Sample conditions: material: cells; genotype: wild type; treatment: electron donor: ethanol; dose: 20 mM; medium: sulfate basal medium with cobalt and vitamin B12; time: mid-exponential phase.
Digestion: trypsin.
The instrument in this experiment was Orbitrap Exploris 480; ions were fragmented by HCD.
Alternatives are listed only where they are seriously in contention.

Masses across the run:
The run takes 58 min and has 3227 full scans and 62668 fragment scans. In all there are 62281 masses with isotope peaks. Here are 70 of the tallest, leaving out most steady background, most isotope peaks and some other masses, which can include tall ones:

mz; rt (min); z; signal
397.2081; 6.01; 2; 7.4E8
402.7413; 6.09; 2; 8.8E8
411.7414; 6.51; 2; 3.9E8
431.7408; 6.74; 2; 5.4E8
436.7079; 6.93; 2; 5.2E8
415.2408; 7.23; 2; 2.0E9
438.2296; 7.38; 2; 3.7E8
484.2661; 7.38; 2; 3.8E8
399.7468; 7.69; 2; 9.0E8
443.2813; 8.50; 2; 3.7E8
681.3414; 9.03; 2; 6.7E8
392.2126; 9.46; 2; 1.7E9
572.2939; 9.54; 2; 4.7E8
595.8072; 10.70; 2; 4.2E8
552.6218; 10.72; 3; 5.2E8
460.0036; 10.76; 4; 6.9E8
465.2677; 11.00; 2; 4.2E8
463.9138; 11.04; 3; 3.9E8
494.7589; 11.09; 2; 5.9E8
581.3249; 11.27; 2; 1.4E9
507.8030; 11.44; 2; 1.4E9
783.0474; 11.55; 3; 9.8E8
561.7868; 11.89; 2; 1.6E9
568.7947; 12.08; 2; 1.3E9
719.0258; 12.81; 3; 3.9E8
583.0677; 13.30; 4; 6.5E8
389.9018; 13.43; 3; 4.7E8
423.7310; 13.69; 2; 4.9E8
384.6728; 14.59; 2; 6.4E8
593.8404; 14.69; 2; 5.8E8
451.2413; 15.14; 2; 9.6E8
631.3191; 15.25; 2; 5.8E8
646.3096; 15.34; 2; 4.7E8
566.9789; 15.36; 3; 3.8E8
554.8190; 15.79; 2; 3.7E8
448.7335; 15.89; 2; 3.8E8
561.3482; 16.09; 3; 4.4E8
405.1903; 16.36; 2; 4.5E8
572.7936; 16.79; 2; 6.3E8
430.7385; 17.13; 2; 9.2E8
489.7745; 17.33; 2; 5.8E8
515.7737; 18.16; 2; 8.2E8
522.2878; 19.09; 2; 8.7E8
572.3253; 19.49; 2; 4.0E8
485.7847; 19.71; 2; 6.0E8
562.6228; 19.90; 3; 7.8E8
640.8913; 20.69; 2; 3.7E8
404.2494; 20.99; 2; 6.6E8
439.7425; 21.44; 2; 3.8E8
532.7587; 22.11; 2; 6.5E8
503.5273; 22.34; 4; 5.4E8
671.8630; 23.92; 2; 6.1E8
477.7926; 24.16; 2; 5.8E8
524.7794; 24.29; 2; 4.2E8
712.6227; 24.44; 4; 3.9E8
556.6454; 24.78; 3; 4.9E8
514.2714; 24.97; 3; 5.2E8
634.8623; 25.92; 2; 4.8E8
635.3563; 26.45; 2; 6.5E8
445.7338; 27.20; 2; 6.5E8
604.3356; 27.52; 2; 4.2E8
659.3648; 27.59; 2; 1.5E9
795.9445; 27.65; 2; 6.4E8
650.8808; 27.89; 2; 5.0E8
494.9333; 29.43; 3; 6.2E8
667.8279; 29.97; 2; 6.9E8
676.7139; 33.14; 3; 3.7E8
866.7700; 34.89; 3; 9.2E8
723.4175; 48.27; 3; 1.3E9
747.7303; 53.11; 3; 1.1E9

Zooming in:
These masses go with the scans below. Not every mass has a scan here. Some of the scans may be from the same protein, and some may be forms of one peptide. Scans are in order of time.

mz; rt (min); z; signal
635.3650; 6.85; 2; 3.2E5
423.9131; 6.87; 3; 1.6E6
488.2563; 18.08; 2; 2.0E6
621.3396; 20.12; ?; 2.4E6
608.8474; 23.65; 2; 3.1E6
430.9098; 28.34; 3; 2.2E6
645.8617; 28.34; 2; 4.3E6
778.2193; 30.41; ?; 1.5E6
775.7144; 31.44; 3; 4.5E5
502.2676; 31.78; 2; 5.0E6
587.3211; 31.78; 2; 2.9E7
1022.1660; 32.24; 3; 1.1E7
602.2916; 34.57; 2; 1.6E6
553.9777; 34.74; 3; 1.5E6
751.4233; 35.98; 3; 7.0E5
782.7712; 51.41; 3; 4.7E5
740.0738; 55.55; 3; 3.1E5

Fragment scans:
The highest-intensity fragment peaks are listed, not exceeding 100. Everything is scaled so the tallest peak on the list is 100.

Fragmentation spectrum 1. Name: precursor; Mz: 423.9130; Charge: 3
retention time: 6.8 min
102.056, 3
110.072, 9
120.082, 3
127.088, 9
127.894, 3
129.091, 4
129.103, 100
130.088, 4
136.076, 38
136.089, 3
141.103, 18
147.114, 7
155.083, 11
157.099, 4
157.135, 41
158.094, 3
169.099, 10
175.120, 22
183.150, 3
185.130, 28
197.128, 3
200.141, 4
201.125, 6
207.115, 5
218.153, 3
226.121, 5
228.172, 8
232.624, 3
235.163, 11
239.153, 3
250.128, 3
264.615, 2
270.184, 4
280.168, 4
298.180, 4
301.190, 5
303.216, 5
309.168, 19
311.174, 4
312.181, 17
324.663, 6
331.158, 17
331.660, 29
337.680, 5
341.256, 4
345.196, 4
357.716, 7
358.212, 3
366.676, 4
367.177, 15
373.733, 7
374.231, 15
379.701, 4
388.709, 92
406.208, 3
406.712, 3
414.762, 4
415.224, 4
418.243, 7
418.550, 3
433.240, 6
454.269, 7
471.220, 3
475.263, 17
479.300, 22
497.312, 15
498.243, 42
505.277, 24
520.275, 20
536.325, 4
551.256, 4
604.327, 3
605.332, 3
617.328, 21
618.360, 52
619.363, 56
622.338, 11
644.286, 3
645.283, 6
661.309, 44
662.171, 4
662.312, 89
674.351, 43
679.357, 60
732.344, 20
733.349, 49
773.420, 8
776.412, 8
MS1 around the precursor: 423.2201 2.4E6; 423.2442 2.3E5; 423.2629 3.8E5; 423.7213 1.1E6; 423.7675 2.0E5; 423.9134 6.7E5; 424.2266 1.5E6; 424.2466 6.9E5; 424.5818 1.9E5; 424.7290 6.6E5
Candidate: AKTPVVGPSNTAK
Assignment confidence: 0.90
Interpreted peaks: 129.103 y1-H2O | 674.351 y7 | 479.300 b5-H2O | 617.328 y6 | 520.275 y5 | 309.168 y6++ | 497.312 b5 | 773.420 y8 | 147.114 y1 | 418.243 precursor-NH3+++ | 201.125 y2-NH3 | 433.240 y4 | 337.680 y7++ | 301.190 b3 | 130.088 y1-NH3 | 200.141 b2 | 218.153 y2

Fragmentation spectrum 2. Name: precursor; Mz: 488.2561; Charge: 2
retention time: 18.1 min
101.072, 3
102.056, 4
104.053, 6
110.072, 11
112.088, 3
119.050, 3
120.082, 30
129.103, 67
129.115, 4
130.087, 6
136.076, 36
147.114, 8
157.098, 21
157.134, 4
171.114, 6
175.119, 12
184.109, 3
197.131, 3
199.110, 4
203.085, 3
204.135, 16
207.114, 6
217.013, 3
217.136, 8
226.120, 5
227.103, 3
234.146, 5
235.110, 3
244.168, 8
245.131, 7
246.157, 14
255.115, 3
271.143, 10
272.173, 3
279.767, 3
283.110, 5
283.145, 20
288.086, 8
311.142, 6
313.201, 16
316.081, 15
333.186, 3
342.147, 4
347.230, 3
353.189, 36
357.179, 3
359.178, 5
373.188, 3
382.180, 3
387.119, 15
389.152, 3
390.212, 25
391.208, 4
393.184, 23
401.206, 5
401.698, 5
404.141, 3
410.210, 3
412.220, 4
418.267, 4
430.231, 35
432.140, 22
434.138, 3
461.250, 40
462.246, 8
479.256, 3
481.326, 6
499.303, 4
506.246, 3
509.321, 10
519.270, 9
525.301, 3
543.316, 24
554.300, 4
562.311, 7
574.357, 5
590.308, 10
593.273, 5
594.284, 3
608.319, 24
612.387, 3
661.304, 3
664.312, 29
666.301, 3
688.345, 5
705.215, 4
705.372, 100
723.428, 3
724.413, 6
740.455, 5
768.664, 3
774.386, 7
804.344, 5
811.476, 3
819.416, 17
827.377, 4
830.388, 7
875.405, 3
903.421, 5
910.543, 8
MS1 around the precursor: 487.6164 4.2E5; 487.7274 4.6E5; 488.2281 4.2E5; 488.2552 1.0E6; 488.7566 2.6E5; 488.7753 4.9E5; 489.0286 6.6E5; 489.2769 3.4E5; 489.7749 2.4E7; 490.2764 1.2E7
Candidate: unknown

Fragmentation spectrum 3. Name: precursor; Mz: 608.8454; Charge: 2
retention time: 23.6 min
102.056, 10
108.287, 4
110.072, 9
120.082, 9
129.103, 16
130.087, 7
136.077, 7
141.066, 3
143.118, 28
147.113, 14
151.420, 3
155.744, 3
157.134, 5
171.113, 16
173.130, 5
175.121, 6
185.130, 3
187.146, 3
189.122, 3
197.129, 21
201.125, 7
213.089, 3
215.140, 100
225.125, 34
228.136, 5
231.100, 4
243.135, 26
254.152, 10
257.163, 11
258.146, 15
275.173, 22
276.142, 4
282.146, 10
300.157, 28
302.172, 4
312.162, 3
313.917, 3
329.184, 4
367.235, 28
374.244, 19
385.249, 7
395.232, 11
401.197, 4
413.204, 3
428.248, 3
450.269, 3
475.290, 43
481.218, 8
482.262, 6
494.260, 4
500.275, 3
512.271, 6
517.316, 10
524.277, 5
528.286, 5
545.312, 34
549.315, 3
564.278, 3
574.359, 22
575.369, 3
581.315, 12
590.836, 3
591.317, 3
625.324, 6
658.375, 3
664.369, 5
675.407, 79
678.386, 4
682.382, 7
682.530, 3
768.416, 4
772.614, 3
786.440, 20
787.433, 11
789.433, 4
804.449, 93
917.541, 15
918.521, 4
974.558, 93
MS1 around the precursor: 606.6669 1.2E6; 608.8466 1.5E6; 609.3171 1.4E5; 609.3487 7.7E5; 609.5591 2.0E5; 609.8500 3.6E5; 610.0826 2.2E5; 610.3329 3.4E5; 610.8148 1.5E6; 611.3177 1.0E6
Candidate: ELGLETVTVQK
Assignment confidence: 0.99
Interpreted peaks: 215.140 a2 | 974.558 y9 | 804.449 y7 | 675.407 y6 | 475.290 y4 | 225.125 b2-H2O | 300.157 b3 | 143.118 internal LG-CO | 243.135 b2 | 574.359 y5 | 275.173 y2 | 786.440 y7-H2O | 374.244 y3 | 171.113 internal LG | 129.103 y1-H2O | 258.146 y2-NH3 | 917.541 y8 | 147.113 y1 | 257.163 y2-H2O | 395.232 b4-H2O | 282.146 b3-H2O | 102.056 a1 | 130.087 y1-NH3 | 201.125 internal TV | 625.324 b6-H2O | 524.277 b5-H2O | 228.136 internal VQ | 173.130 internal TV-CO | 329.184 internal TVQ | 231.100 internal ET | 302.172 internal TVT | 450.269 y8-H2O++ | 213.089 internal ET-H2O | 658.375 y6-NH3

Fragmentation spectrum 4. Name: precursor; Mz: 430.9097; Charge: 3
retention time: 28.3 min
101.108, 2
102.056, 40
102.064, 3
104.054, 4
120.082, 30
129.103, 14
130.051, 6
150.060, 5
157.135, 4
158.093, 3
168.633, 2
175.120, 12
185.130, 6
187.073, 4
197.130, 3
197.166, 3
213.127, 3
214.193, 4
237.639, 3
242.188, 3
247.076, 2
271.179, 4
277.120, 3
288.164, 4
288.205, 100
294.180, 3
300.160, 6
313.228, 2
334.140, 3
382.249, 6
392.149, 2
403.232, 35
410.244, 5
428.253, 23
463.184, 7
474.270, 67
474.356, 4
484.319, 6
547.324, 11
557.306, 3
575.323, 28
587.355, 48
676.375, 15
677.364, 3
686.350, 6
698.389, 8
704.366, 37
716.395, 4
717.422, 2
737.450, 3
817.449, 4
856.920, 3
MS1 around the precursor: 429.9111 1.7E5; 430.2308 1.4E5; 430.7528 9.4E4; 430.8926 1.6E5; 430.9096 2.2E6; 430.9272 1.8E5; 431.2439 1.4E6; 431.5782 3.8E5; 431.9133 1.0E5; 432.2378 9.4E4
Candidate: KIADFELADLR
Assignment confidence: 0.99
Interpreted peaks: 288.205 y2 | 474.270 y4 | 587.355 y5 | 102.056 Imm-E | 704.366 b6 | 403.232 y3 | 120.082 Imm-F | 575.323 b5 | 428.253 b4 | 676.375 a6 | 175.120 y1 | 547.324 a5 | 698.389 y6-H2O | 463.184 internal ADFE | 300.160 internal IAD | 686.350 b6-H2O | 185.130 internal IA | 410.244 b4-H2O | 716.395 y6 | 288.164 b5++ | 271.179 y2-NH3 | 187.073 internal AD | 817.449 b7 | 157.135 internal IA-CO | 214.193 a2 | 557.306 b5-H2O | 237.639 y4++ | 242.188 b2 | 158.093 y1-NH3 | 277.120 internal FE | 294.180 y5++ | 334.140 internal ADF | 392.149 internal DFE | 313.228 b3 | 101.108 a1

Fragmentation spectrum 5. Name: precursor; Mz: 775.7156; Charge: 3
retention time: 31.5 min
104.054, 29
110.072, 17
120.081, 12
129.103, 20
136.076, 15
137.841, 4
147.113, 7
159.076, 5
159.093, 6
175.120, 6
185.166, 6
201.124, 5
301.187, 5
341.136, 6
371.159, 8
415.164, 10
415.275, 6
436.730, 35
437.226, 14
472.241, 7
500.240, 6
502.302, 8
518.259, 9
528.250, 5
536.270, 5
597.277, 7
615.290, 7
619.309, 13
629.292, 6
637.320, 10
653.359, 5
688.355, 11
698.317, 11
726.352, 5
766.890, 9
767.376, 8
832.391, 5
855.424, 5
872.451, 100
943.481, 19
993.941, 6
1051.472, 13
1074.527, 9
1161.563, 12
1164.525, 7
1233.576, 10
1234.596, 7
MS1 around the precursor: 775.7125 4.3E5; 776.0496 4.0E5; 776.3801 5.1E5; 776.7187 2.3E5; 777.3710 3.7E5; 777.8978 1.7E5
Candidate: TGTYLTPMGEISMAPSGEVQQK
Assignment confidence: 0.99
Interpreted peaks: 872.451 y8 | 436.730 y8++ | 104.054 Imm-M | 129.103 y1-H2O | 943.481 y9 | 136.076 Imm-Y | 1051.472 b10 | 619.309 b6-H2O | 1161.563 y11 | 688.355 y6 | 637.320 b6 | 1233.576 b12-H2O | 415.164 internal PMGE | 1074.527 y10 | 518.259 b5-H2O | 371.159 internal PSGE | 502.302 y4 | 472.241 y9++ | 147.113 y1 | 855.424 y8-NH3 | 536.270 b5 | 159.076 b2 | 201.124 internal IS | 528.250 internal PMGEI

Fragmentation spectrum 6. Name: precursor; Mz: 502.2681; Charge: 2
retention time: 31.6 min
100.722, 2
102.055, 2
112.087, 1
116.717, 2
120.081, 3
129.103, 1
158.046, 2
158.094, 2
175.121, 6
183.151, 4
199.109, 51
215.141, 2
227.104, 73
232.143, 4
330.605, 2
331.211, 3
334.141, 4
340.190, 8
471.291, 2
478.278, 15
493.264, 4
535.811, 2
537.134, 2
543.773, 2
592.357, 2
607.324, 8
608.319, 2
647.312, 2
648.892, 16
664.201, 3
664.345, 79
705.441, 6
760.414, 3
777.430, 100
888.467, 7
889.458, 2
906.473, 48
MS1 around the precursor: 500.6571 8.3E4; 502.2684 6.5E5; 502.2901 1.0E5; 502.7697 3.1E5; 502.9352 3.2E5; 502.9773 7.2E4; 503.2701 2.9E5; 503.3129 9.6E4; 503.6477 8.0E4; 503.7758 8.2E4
Candidate: PEIGEFVGR
Assignment confidence: 0.99
Interpreted peaks: 777.430 y7 | 664.345 y6 | 227.104 b2 | 199.109 a2 | 906.473 y8 | 478.278 y4 | 607.324 y5 | 340.190 b3 | 888.467 y8-H2O | 175.121 y1 | 493.264 precursor-H2O++ | 232.143 y2 | 334.141 internal GEF | 120.081 Imm-F | 331.211 y3 | 158.094 y1-NH3 | 102.055 Imm-E | 112.087 Imm-R-NH3

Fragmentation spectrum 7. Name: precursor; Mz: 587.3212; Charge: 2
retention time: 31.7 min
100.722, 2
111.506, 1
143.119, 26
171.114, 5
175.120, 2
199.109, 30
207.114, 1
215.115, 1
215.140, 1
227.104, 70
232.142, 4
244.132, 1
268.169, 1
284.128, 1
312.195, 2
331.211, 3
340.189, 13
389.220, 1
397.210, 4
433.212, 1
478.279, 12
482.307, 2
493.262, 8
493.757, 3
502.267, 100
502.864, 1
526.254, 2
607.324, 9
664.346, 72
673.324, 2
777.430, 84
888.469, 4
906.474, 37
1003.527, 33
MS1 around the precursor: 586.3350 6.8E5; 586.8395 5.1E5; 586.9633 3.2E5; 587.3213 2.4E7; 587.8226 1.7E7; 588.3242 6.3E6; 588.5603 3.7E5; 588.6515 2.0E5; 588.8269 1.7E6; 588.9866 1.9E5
Against scan 6, the neutral mass is about 170.11 Da heavier. The two peak together, so the shorter may have broken off the longer in the ion source. Shared peaks include that scan's y1, y2, y3, y4, y5, y6, y7 and y8. Moved by the same mass: that scan's b2 to 397.210 (b4 here).
Candidate: GIPEIGEFVGR
Assignment confidence: 0.99
Interpreted peaks: 502.267 y9++ | 777.430 y7 | 664.346 y6 | 227.104 internal PE | 906.474 y8 | 1003.527 y9 | 199.109 internal PE-CO | 143.119 a2 | 340.189 internal IPE | 478.279 y4 | 607.324 y5 | 493.262 y9-H2O++ | 171.114 b2 | 397.210 b4 | 232.142 y2 | 888.469 y8-H2O | 493.757 y9-NH3++ | 331.211 y3 | 526.254 internal PEIGE | 673.324 internal PEIGEF | 175.120 y1 | 215.115 y2-NH3 | 389.220 y7++ | 268.169 b3 | 433.212 internal GEFV

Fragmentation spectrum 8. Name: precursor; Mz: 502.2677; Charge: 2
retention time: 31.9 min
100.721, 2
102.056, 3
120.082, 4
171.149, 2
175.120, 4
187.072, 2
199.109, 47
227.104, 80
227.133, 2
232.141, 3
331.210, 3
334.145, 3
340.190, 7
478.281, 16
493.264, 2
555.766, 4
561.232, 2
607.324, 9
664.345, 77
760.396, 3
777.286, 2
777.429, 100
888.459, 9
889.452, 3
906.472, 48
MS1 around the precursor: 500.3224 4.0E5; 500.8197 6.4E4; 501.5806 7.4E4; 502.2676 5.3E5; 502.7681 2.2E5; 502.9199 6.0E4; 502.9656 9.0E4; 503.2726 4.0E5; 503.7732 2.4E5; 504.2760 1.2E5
Same precursor as scan 6 and at about the same time. Shared peaks include scan 6's y1, y2, y3, y4, y5, y6, y7 and y8.
Candidate: PEIGEFVGR
Assignment confidence: 0.99
Interpreted peaks: 777.429 y7 | 227.104 b2 | 664.345 y6 | 906.472 y8 | 199.109 a2 | 478.281 y4 | 888.459 y8-H2O | 607.324 y5 | 340.190 b3 | 120.082 Imm-F | 175.120 y1 | 760.396 y7-NH3 | 331.210 y3 | 102.056 Imm-E | 889.452 y8-NH3 | 232.141 y2 | 493.264 precursor-H2O++ | 187.072 internal GE

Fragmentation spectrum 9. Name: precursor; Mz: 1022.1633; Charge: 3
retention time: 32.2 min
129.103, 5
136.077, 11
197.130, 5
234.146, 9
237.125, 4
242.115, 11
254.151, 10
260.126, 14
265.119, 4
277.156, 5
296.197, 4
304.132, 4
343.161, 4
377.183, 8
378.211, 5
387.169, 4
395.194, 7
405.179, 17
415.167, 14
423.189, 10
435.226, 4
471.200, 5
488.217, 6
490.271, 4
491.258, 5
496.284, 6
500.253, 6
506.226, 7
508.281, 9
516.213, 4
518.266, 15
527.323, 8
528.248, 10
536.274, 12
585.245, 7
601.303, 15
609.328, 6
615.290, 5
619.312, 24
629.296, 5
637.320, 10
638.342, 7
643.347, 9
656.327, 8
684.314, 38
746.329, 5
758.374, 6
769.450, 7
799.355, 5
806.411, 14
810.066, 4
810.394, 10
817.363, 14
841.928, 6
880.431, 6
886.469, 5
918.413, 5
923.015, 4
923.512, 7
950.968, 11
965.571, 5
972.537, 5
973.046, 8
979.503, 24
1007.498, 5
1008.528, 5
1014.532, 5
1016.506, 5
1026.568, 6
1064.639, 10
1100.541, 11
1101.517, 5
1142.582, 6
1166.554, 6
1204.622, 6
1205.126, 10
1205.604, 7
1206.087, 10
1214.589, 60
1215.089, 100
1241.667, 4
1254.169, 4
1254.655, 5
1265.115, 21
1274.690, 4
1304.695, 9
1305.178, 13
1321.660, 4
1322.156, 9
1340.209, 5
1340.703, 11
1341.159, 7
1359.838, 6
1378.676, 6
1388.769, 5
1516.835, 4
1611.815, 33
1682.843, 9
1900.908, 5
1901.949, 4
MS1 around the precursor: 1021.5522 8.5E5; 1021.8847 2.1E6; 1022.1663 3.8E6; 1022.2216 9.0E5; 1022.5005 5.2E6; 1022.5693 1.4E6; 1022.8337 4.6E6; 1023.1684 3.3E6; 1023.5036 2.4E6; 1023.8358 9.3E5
Compared with scan 5, this peptide measures about 739.34 Da heavier. The peaks in common include scan 5's b5 and b6. Moved by the same mass, divided by the ion's charge: that scan's y1 to 886.469 (y7 here), y4 to 1241.667 (y10 here), y8 to 1611.815 (y14 here), y8++ to 806.411 (y14++ here), y9 to 1682.843 (y15 here).
Candidate: TGTYLTPMGEISMAPSGEVQQKDFYVSK
Assignment confidence: 0.99
Interpreted peaks: 1215.089 y22++ M+1 | 1214.589 y22++ | 1611.815 y14 | 619.312 b6-H2O | 1265.115 y23++ | 405.179 b4-H2O | 518.266 b5-H2O | 260.126 b3 | 806.411 y14++ | 415.167 internal PMGE | 536.274 b5 | 1100.541 y20++ | 242.115 b3-H2O | 136.077 Imm-Y | 950.968 y17++ | 423.189 b4 | 528.248 internal PMGEI | 637.320 b6 | 1206.087 y22-NH3++ | 1322.156 y24++ M+1 | 1682.843 y15 | 508.281 a5 | 234.146 y2 | 643.347 y5 | 395.194 a4 | 1205.604 y22-H2O++ | 841.928 y15++ | 758.374 y6 | 1142.582 y9 | 500.253 internal QQKD | 609.328 a6 | 496.284 y4 | 886.469 y7 | 1016.506 precursor-NH3+++ | 1014.532 y8 | 129.103 y1-H2O | 1900.908 y17 | 1007.498 y18++ | 1321.660 y24++ | 387.169 internal TPMG | 1241.667 y10 | 435.226 y7-NH3++

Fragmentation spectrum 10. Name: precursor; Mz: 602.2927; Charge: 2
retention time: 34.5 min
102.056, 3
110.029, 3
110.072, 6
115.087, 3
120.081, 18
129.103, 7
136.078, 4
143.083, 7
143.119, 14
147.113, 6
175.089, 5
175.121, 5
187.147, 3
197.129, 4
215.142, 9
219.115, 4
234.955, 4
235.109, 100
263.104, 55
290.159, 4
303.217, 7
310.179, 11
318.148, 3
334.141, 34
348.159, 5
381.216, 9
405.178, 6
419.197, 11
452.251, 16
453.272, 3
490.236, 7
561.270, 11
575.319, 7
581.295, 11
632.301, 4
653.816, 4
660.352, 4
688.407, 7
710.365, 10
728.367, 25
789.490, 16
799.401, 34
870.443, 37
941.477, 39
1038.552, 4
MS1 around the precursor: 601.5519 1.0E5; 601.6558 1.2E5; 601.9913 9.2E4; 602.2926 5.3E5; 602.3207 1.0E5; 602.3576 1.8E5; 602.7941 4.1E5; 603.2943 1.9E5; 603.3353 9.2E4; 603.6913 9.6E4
Candidate: DFAAAFEAAYK
Assignment confidence: 0.99
Interpreted peaks: 235.109 a2 | 263.104 b2 | 941.477 y9 | 870.443 y8 | 799.401 y7 | 334.141 b3 | 728.367 y6 | 120.081 Imm-F | 452.251 y4 | 581.295 y5 | 310.179 y2 | 419.197 internal AAFE | 381.216 y3 | 129.103 y1-H2O | 143.083 internal AA | 405.178 b4 | 147.113 y1 | 348.159 internal AFE | 219.115 internal FA | 136.078 Imm-Y | 102.056 Imm-E | 115.087 internal AA-CO

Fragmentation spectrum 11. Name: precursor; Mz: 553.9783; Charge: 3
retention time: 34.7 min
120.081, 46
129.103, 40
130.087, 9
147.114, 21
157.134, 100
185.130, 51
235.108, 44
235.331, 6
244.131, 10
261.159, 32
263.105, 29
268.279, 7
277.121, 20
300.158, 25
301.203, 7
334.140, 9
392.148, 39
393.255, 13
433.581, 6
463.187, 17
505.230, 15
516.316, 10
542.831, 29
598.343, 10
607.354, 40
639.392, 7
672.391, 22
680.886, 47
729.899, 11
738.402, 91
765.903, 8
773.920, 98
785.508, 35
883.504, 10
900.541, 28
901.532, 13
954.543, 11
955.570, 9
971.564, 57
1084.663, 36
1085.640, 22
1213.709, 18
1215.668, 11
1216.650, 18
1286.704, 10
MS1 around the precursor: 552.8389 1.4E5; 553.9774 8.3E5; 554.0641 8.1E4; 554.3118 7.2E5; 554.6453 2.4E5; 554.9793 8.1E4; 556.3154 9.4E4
Candidate: IADFELADLRAALNK
Assignment confidence: 0.99
Interpreted peaks: 157.134 a2 | 773.920 y14++ | 738.402 y13++ | 971.564 y9 | 185.130 b2 | 680.886 y12++ | 120.081 Imm-F | 235.108 internal DF-CO | 607.354 y11++ | 129.103 y1-H2O | 392.148 internal DFE | 1084.663 y10 | 785.508 y7 | 261.159 y2 | 263.105 internal DF | 542.831 y10++ | 900.541 y8 | 300.158 b3 | 147.114 y1 | 277.121 internal FE | 1213.709 y11 | 463.187 internal ADFE | 505.230 internal DFEL | 393.255 y7++ | 954.543 y9-NH3 | 1215.668 b11 | 729.899 y13-NH3++ | 516.316 y5 | 598.343 y11-H2O++ | 883.504 y8-NH3 | 1286.704 b12 | 244.131 y2-NH3 | 130.087 y1-NH3 | 334.140 internal ADF

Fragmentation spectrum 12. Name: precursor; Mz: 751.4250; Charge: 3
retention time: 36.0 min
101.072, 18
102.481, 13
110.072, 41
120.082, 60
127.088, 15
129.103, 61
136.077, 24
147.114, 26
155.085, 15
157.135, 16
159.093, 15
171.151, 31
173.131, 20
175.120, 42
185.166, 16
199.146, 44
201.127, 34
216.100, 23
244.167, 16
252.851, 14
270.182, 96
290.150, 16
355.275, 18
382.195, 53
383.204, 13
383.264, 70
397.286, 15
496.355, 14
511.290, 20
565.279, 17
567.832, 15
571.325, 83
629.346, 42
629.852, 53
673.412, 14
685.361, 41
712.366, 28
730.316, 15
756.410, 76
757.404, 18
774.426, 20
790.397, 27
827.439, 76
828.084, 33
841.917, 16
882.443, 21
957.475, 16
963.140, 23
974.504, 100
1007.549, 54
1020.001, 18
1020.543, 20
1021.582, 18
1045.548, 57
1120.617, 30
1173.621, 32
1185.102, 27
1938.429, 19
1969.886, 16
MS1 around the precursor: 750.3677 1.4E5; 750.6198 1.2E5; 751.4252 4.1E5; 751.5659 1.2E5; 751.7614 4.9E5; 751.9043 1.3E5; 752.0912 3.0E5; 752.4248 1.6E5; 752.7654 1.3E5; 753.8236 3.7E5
Candidate: VVAIIGPTLSQQAFAANPIADR
Assignment confidence: 0.99
Interpreted peaks: 974.504 y9 | 270.182 b3 | 571.325 y5 | 756.410 y7 | 827.439 y8 | 383.264 b4 | 120.082 Imm-F | 1045.548 y10 | 199.146 b2 | 175.120 y1 | 685.361 y6 | 201.127 internal LS | 1173.621 y11 | 171.151 a2 | 216.100 internal SQ | 173.131 internal LS-CO | 101.072 Imm-Q | 355.275 a4 | 841.917 y16-NH3++ | 290.150 y2 | 957.475 y9-NH3 | 397.286 internal VAII | 496.355 b5

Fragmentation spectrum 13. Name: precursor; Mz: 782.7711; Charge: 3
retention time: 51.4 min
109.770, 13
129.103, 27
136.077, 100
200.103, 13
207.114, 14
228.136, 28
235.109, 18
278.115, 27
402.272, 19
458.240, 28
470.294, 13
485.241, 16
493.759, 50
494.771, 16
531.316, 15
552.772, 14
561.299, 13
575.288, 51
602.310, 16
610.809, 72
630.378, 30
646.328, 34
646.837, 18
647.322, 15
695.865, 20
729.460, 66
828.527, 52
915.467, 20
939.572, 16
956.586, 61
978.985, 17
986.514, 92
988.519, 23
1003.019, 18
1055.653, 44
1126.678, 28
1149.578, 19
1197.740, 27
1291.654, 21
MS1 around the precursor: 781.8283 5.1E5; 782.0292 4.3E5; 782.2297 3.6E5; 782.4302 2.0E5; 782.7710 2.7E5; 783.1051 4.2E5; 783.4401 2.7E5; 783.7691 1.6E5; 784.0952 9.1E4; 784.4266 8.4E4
Candidate: KGPAQFSAQAYAAVQVVVEALAK
Assignment confidence: 0.99
Interpreted peaks: 136.077 Imm-Y | 986.514 b10 | 610.809 b12++ | 729.460 y7 | 956.586 y9 | 828.527 y8 | 575.288 b11++ | 493.759 b10++ | 1055.653 y10 | 646.328 b13++ | 630.378 y6 | 458.240 b9++ | 228.136 internal VQ | 1126.678 y11 | 129.103 y1-H2O | 1197.740 y12 | 988.519 y19-NH3++ | 1291.654 b13 | 695.865 b14++ | 915.467 b9 | 402.272 y4 | 1149.578 b11 | 235.109 internal FS | 939.572 y9-NH3 | 485.241 b10-NH3++ | 531.316 y5 | 207.114 internal FS-CO | 200.103 internal AQ

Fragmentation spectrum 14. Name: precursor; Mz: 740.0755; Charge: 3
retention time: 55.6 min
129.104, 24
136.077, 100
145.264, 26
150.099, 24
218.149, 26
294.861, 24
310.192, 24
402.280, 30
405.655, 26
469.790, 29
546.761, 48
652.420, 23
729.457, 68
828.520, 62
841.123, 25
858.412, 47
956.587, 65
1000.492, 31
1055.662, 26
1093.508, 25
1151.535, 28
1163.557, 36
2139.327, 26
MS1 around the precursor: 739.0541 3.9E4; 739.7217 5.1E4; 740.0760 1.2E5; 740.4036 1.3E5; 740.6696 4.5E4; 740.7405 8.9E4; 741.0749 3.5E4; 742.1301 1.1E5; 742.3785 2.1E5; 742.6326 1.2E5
Compared with scan 13, the neutral mass is about 128.09 Da lighter. Recurring here: that scan's y4, y7, y8, y9 and y10. Moved by the same mass: that scan's b10 to 858.412 (b9 here), b13 to 1163.557 (b12 here).
Candidate: GPAQFSAQAYAAVQVVVEALAK
Assignment confidence: 0.90
Interpreted peaks: 136.077 Imm-Y | 729.457 y7 | 956.587 y9 | 828.520 y8 | 858.412 b9 | 1163.557 b12 | 402.280 y4 | 469.790 y9-H2O++ | 1055.662 y10 | 218.149 y2 | 129.104 y1-H2O

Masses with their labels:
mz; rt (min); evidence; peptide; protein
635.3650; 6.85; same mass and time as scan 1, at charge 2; AKTPVVGPSNTAK; Branched-chain amino acid ABC transporter substrate-binding protein (A0A4P6HNW2)
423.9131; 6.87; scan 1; AKTPVVGPSNTAK; Branched-chain amino acid ABC transporter substrate-binding protein (A0A4P6HNW2)
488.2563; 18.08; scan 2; unlabelled; -
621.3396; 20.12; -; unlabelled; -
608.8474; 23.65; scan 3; ELGLETVTVQK; Branched-chain amino acid ABC transporter substrate-binding protein (A0A4P6HNW2)
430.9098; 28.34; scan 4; KIADFELADLR; Branched-chain amino acid ABC transporter substrate-binding protein (A0A4P6HNW2)
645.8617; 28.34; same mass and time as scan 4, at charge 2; KIADFELADLR; Branched-chain amino acid ABC transporter substrate-binding protein (A0A4P6HNW2)
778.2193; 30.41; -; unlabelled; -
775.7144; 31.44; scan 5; TGTYLTPMGEISMAPSGEVQQK; Branched-chain amino acid ABC transporter substrate-binding protein (A0A4P6HNW2)
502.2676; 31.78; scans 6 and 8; PEIGEFVGR; Branched-chain amino acid ABC transporter substrate-binding protein (A0A4P6HNW2)
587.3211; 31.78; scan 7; GIPEIGEFVGR; Branched-chain amino acid ABC transporter substrate-binding protein (A0A4P6HNW2)
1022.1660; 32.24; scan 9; TGTYLTPMGEISMAPSGEVQQKDFYVSK; Branched-chain amino acid ABC transporter substrate-binding protein (A0A4P6HNW2)
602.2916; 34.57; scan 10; DFAAAFEAAYK; Branched-chain amino acid ABC transporter substrate-binding protein (A0A4P6HNW2)
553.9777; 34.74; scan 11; IADFELADLRAALNK; Branched-chain amino acid ABC transporter substrate-binding protein (A0A4P6HNW2)
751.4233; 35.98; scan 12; VVAIIGPTLSQQAFAANPIADR; Branched-chain amino acid ABC transporter substrate-binding protein (A0A4P6HNW2)
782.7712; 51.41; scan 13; KGPAQFSAQAYAAVQVVVEALAK; Branched-chain amino acid ABC transporter substrate-binding protein (A0A4P6HNW2)
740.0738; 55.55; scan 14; GPAQFSAQAYAAVQVVVEALAK; Branched-chain amino acid ABC transporter substrate-binding protein (A0A4P6HNW2)

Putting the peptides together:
- Scans 1, 3, 4, 5, 6, 7, 8, 9, 10, 11, 12, 13 and 14: 12 peptides of Branched-chain amino acid ABC transporter substrate-binding protein (C3Y92_17535, A0A4P6HNW2, Solidesulfovibrio carbinolicus). These scans cover residues 95-140, 190-200, 289-322, 330-345 and 349-376 of its 393 residues.